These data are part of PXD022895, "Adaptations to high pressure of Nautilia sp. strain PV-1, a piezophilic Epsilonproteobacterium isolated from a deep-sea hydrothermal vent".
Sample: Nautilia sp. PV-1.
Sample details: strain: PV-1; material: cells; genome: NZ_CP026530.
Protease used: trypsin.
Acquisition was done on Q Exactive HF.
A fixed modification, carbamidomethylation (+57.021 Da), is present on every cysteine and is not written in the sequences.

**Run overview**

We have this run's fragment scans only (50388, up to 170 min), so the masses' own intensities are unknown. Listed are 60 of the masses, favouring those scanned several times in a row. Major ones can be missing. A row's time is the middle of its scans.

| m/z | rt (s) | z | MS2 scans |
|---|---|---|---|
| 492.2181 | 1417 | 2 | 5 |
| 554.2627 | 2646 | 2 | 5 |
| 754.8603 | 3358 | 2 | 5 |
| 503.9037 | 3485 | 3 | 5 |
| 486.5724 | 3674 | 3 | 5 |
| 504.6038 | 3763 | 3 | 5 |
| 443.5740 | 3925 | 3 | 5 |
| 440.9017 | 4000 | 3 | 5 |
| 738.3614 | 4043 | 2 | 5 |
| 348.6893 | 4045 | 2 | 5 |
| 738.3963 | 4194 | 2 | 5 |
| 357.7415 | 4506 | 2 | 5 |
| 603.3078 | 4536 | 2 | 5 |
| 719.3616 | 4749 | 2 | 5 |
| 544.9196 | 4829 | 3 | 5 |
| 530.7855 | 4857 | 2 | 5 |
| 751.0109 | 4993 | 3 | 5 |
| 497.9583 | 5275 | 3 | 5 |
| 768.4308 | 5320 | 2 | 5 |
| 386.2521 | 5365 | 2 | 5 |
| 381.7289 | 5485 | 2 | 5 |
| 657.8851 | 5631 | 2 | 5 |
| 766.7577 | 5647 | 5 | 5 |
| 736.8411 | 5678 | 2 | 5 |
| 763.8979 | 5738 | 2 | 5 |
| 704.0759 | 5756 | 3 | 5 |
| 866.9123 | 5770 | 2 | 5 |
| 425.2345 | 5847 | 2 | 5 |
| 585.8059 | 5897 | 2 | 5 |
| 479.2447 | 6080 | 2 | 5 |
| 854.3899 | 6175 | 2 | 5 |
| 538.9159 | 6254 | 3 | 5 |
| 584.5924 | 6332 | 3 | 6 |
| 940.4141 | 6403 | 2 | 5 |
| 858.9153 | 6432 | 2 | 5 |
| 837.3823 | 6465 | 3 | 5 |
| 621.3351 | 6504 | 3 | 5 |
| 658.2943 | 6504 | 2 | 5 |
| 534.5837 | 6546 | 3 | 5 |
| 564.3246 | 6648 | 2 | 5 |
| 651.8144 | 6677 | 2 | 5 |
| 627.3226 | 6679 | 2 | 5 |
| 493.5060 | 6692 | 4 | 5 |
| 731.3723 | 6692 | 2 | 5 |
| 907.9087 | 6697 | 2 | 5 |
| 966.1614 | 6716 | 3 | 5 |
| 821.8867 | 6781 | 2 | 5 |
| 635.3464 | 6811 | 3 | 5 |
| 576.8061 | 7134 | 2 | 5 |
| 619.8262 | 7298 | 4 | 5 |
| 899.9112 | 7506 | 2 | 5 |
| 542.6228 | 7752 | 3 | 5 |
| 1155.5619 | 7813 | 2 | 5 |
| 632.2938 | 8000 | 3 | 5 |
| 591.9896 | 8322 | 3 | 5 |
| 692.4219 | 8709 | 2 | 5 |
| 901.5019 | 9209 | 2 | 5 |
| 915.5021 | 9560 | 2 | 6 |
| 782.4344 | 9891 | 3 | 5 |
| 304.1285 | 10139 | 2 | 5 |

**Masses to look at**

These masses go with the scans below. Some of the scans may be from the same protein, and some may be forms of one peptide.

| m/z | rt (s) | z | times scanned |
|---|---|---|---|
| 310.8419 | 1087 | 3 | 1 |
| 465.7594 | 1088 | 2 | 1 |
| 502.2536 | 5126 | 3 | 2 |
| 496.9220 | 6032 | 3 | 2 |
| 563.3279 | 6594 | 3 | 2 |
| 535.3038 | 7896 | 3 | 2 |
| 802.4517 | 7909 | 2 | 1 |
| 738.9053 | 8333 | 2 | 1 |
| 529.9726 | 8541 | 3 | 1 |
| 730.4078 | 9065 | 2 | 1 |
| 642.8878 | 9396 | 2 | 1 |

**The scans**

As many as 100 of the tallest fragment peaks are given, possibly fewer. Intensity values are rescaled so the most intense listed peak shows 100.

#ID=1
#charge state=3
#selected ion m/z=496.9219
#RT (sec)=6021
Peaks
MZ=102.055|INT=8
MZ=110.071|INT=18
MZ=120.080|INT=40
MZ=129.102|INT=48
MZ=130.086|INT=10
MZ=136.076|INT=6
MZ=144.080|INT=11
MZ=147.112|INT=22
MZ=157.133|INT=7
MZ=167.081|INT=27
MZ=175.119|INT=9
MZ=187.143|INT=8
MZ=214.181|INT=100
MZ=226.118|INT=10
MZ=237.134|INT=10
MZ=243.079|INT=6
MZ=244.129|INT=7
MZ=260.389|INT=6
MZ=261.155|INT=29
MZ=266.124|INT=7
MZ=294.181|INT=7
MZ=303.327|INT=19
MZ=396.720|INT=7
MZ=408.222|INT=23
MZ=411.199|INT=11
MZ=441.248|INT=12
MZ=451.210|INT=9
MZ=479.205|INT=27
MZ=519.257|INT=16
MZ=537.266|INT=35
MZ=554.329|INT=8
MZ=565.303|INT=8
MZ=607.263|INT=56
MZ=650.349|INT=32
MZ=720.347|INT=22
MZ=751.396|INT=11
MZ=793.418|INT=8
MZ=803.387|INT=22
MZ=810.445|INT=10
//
Plausible peptides:
- EMVHQLTLEFNK - 99%
Labelled peaks:
- y1 +K, 147.112
- y2 +N, 261.155
- y3 +F, 408.222
- y4 +E, 537.266
- y5 +L, 650.349
- y6 +T, 751.396
- y9²⁺ +HQL, 565.303
- y1-H2O, 129.102
- y1-NH3, 130.086
- y2-NH3, 244.129
- y4-H2O, 519.257
- b2-H2O, 243.079
- b4-H2O, 479.205
- b5-H2O, 607.263
- b6-H2O, 720.347
- b7-H2O²⁺, 411.199
- a1, 102.055
- int(VH), 237.134
- int(HQ), 266.124
- H immonium, 110.071
- F immonium, 120.080

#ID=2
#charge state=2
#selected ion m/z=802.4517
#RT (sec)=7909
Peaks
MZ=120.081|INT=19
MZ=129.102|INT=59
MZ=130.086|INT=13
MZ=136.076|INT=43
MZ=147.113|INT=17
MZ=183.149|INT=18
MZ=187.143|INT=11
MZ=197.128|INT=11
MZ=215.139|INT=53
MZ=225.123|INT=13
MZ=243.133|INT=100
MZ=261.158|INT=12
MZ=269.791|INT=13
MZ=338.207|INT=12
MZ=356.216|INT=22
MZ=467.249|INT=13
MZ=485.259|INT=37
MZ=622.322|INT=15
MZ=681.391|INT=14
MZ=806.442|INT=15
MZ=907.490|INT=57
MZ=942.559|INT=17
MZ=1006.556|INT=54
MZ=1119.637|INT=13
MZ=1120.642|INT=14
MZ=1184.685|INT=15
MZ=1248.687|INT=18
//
Plausible peptides:
- ELIEIVTAIEAM[+15.9949]KK - 99%
Labelled peaks:
- y1 +K, 147.113
- y5, 622.322
- y7 +AI, 806.442
- y8 +T, 907.490
- y9 +V, 1006.556
- y10 +I, 1119.637
- y11 +E, 1248.687
- y12²⁺ +I, 681.391
- b2 +EL, 243.133
- b3 +I, 356.216
- b4 +E, 485.259
- y1-H2O, 129.102
- y1-NH3, 130.086
- y9-CH4SO, 942.559
- y11-CH4SO, 1184.685
- b2-H2O, 225.123
- b3-H2O, 338.207
- b4-H2O, 467.249
- a2, 215.139
- y10 iso1, 1120.642

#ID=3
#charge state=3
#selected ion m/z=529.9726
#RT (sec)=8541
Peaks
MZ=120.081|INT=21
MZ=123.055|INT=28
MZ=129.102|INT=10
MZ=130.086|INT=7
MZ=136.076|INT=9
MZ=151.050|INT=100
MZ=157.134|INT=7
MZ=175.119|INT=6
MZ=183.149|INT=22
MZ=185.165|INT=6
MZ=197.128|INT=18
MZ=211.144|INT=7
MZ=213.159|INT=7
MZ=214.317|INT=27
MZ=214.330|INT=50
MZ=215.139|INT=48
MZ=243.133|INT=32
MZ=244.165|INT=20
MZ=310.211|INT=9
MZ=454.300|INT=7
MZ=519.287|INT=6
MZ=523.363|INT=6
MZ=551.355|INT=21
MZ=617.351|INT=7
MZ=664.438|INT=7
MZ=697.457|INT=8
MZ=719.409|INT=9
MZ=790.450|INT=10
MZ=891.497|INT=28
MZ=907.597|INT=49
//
Against scan 2, the neutral mass is about 15.99 Da lighter. The peaks in common include that scan's b2. Moved by the same mass: scan 2's y7 to 790.450, y8 to 891.497.
Plausible peptides:
- ELIEIVTAIEAMKK - 90%
Labelled peaks:
- y6, 719.409
- y7 +A, 790.450
- y8 +T, 891.497
- b2 +EL, 243.133
- y1-H2O, 129.102
- y1-NH3, 130.086
- a2, 215.139

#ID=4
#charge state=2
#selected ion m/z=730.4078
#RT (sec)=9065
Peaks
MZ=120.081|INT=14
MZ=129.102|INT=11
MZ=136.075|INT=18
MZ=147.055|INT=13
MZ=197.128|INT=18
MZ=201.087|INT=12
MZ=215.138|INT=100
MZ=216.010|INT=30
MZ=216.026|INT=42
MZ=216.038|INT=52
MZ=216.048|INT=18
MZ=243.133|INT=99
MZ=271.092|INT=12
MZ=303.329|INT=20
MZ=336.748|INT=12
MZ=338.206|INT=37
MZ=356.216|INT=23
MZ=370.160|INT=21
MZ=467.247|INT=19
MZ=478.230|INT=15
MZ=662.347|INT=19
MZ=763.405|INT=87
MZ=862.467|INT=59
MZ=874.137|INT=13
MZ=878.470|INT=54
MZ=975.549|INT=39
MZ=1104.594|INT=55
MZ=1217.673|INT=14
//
Against scan 3, this peptide measures about 128.09 Da lighter. The peaks in common include scan 3's b2. Moved by the same mass: scan 3's y7 to 662.347 (y6 here), y8 to 763.405 (y7 here).
Plausible peptides:
- ELIEIVTAIEAMK - 99%
Labelled peaks:
- y4, 478.230
- y6 +AI, 662.347
- y7 +T, 763.405
- y8 +V, 862.467
- y9 +I, 975.549
- y10 +E, 1104.594
- y11 +I, 1217.673
- b2 +EL, 243.133
- b3 +I, 356.216
- y1-H2O, 129.102
- b3-H2O, 338.206
- b4-H2O, 467.247
- a2, 215.138
- int(EA), 201.087

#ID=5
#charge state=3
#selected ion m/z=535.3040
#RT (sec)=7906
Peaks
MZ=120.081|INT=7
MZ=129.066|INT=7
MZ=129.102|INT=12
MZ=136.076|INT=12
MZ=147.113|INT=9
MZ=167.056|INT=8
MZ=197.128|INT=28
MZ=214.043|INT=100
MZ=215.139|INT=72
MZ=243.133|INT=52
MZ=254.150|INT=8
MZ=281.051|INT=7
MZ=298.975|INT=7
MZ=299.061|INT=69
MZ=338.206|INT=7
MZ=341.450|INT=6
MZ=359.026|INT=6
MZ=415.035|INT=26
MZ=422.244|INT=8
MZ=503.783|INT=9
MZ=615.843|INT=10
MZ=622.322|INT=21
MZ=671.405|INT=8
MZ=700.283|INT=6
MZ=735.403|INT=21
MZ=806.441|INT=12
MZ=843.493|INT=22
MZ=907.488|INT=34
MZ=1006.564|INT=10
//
Same neutral mass as scan 2, at another charge and at about the same time. Recurring here: scan 2's b2, y1, y5, y7, y8 and y9.
Plausible peptides:
- ELIEIVTAIEAM[+15.9949]KK - 99%
Labelled peaks:
- y1 +K, 147.113
- y3 +M[+15.9949]K, 422.244
- y5 +EA, 622.322
- y6 +I, 735.403
- y7 +A, 806.441
- y8 +T, 907.488
- y9 +V, 1006.564
- y9²⁺, 503.783
- b2 +EL, 243.133
- y1-H2O, 129.102
- y6-CH4SO, 671.405
- y8-CH4SO, 843.493
- y11-H2O²⁺, 615.843
- b3-H2O, 338.206
- a2, 215.139

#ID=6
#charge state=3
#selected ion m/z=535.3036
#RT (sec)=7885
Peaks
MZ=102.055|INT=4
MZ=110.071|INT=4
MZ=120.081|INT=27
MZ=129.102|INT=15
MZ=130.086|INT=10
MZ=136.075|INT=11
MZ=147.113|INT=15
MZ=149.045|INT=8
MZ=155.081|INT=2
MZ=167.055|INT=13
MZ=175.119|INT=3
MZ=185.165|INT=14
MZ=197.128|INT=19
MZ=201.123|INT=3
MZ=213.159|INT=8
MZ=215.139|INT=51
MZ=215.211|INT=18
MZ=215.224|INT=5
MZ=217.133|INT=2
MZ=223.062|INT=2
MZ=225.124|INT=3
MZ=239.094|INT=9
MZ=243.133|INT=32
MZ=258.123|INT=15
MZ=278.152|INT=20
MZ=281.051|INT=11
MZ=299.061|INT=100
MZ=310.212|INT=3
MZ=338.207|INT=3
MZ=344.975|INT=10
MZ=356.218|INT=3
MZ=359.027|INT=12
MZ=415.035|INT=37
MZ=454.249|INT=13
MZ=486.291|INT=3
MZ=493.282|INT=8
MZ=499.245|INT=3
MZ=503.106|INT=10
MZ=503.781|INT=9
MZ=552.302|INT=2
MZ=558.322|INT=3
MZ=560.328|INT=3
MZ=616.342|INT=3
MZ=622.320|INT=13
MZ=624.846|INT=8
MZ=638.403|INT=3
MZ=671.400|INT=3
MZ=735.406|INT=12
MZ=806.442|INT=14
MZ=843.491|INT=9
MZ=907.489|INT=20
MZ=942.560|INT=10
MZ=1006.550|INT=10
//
The same neutral mass as scan 2, in a different charge state and at about the same time. The peaks in common include scan 2's b2, b3, y1, y5, y7, y8 and y9.
Plausible peptides:
- ELIEIVTAIEAM[+15.9949]KK - 99%
Labelled peaks:
- y1 +K, 147.113
- y4 +AM[+15.9949]K, 493.282
- y5 +E, 622.320
- y6 +I, 735.406
- y7 +A, 806.442
- y8 +T, 907.489
- y8²⁺, 454.249
- y9 +V, 1006.550
- y9²⁺, 503.781
- y10²⁺ +I, 560.328
- y11²⁺ +E, 624.846
- b2 +EL, 243.133
- b3 +I, 356.218
- y1-H2O, 129.102
- y1-NH3, 130.086
- y5-CH4SO, 558.322
- y8-CH4SO, 843.491
- y9-CH4SO, 942.560
- b2-H2O, 225.124
- b3-H2O, 338.207
- a1, 102.055
- a2, 215.139

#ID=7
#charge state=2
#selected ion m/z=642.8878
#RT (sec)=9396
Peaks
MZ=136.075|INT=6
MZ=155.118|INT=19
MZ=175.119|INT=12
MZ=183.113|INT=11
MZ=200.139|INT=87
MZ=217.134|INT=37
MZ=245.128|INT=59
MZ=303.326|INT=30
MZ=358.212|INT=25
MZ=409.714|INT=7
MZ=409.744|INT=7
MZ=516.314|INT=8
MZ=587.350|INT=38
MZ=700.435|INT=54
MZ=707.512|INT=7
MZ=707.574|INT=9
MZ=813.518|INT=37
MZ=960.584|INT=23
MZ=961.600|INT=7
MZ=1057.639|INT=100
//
Plausible peptides:
- NIPFVLALLER - 80%
Labelled peaks:
- y1 +R, 175.119
- y7, 813.518
- y8 +F, 960.584
- y9 +P, 1057.639
- a2, 200.139
- int(PF-CO), 217.134
- int(PF), 245.128
- int(IPF), 358.212

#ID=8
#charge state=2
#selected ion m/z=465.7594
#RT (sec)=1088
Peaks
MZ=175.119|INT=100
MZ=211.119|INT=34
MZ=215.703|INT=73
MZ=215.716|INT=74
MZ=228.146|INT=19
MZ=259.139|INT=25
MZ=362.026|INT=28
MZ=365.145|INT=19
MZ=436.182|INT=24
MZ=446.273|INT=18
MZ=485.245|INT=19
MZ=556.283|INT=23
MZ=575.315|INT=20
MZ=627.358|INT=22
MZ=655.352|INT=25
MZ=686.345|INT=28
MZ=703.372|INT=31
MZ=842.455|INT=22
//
Plausible peptides:
- ARQEAVTR - 99%
Labelled peaks:
- y1 +R, 175.119
- y4 +AVT, 446.273
- y5 +E, 575.315
- y6 +Q, 703.372
- b2 +AR, 228.146
- b4 +QE, 485.245
- b5 +A, 556.283
- b6 +V, 655.352
- y2-NH3, 259.139
- y6-NH3, 686.345
- y7-NH3, 842.455
- b2-NH3, 211.119
- a6, 627.358

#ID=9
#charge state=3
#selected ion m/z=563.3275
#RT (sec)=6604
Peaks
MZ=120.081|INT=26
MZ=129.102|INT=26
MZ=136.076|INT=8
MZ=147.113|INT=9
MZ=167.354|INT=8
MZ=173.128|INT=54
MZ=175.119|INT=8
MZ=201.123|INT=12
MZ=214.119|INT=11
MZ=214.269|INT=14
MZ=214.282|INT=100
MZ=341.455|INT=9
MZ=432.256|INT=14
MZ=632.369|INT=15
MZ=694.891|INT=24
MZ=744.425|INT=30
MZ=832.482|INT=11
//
Plausible peptides:
- SLVNLGGSKSISISVAR - 90%
Labelled peaks:
- y1 +R, 175.119
- y4 +SVA, 432.256
- y6 +SI, 632.369
- y8 +SI, 832.482
- y14²⁺, 694.891
- y15²⁺ +V, 744.425
- b2 +SL, 201.123
- a2, 173.128
- int(VN), 214.119

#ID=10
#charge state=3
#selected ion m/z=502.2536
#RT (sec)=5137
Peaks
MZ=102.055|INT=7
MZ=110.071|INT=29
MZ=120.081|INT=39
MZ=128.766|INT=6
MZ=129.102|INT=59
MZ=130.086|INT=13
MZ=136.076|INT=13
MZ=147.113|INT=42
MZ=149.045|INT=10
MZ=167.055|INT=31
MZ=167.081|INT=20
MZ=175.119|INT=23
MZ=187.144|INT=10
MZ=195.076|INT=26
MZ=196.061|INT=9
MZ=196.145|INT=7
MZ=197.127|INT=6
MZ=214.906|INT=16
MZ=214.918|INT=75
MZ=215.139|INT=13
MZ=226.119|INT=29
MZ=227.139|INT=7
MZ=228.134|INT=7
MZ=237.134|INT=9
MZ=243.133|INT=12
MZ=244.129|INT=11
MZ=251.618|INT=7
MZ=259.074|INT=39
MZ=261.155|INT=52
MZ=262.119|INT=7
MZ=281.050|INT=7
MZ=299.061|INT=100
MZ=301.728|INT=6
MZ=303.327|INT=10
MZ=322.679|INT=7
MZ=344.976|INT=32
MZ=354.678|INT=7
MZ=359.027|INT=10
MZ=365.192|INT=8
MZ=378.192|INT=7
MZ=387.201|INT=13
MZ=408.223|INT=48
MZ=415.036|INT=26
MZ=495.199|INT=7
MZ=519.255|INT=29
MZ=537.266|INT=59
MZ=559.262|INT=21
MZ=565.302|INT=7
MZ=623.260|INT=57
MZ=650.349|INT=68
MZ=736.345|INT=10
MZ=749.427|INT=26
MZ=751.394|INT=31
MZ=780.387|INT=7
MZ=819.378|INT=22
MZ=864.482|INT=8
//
Against scan 1, the neutral mass is about 16.00 Da heavier. Recurring here: that scan's y1, y2, y3, y4, y5, y6 and y9²⁺.
Plausible peptides:
- EM[+15.9949]VHQLTLEFNK - 99%
Labelled peaks:
- y1 +K, 147.113
- y2 +N, 261.155
- y3 +F, 408.223
- y4 +E, 537.266
- y5 +L, 650.349
- y6 +T, 751.394
- y7 +L, 864.482
- y9²⁺ +HQ, 565.302
- y1-H2O, 129.102
- y1-NH3, 130.086
- y2-NH3, 244.129
- y4-H2O, 519.255
- b2-H2O, 259.074
- b4-H2O, 495.199
- b5-H2O, 623.260
- b6-H2O, 736.345
- a1, 102.055
- int(LT-CO), 187.144
- int(LT-H2O), 197.127
- int(LT), 215.139
- int(VH), 237.134
- int(LE), 243.133
- int(FN), 262.119
- int(VHQ), 365.192
- H immonium, 110.071
- F immonium, 120.081

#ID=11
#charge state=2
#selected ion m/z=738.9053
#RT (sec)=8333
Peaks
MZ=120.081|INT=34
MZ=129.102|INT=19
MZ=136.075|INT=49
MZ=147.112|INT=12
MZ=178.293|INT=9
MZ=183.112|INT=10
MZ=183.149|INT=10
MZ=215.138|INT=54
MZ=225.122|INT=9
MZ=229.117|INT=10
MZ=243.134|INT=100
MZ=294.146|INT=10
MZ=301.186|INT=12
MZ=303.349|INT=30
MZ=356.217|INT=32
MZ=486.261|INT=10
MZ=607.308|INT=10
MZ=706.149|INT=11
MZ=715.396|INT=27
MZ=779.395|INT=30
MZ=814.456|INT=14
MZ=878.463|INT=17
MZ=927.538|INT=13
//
Plausible peptides:
- ELIEIVTAIEAM[+15.9949]K via the M+1 peak - 99%
Labelled peaks:
- y1 +K, 147.112
- y2 +M[+15.9949], 294.146
- y5 +IEA, 607.308
- y7 +TA, 779.395
- y8 +V, 878.463
- b2 +EL, 243.134
- b3 +I, 356.217
- y1-H2O, 129.102
- y3-CH4SO, 301.186
- y7-CH4SO, 715.396
- b2-H2O, 225.122
- a2, 215.138

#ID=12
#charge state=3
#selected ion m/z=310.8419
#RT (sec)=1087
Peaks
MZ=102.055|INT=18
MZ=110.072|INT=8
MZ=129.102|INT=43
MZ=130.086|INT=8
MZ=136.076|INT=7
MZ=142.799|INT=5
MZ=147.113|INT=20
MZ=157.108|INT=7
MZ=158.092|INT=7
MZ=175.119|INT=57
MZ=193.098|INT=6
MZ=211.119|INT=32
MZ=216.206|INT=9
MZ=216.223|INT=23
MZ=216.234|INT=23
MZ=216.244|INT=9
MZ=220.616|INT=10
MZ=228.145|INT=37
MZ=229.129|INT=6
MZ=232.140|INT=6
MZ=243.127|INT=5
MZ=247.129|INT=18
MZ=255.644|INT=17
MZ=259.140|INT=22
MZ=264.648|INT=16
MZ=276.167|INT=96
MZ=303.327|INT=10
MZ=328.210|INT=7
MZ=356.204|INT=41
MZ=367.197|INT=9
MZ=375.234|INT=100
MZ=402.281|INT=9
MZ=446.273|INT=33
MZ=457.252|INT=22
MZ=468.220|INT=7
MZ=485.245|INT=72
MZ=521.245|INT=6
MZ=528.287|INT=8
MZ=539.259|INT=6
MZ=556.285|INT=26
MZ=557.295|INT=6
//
The same neutral mass as scan 8, in a different charge state and at about the same time. The peaks in common include scan 8's b2, b4, b5, y1 and y4.
Plausible peptides:
- ARQEAVTR - 99%
Labelled peaks:
- y1 +R, 175.119
- y2 +T, 276.167
- y3 +V, 375.234
- y4 +A, 446.273
- b2 +AR, 228.145
- b3 +Q, 356.204
- b4 +E, 485.245
- b4²⁺, 243.127
- b5 +A, 556.285
- y1-H2O, 157.108
- y1-NH3, 158.092
- y2-NH3, 259.140
- b2-NH3, 211.119
- b4-NH3, 468.220
- b5-NH3, 539.259
- a3, 328.210
- a4, 457.252
- a5, 528.287
- E immonium, 102.055

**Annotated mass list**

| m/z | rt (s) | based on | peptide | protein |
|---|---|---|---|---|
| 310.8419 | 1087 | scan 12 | ARQEAVTR | atpG |
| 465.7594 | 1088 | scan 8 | ARQEAVTR | atpG |
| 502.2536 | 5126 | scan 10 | EM[+15.9949]VHQLTLEFNK | atpG |
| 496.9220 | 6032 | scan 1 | EMVHQLTLEFNK | atpG |
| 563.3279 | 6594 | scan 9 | SLVNLGGSKSISISVAR | KRT1 of Homo sapiens (or a close relative), a contaminant |
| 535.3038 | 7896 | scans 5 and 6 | ELIEIVTAIEAM[+15.9949]KK | atpG |
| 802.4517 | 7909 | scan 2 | ELIEIVTAIEAM[+15.9949]KK | atpG |
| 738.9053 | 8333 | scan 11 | ELIEIVTAIEAM[+15.9949]K via the M+1 peak | atpG |
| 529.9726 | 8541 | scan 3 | ELIEIVTAIEAMKK | atpG |
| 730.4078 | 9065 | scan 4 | ELIEIVTAIEAMK | atpG |
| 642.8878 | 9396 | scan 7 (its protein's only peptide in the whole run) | NIPFVLALLER (uncertain) | Uncharacterized protein (B9L9Y0), if the peptide is right (rests on one peptide) |

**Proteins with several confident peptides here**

- Scans 1, 2, 3, 4, 5, 6, 8, 10, 11 and 12: 4 peptides of ATP synthase gamma chain (atpG, B9L7Y6, Nautilia profundicola). These scans cover residues 259-292 of its 292 residues.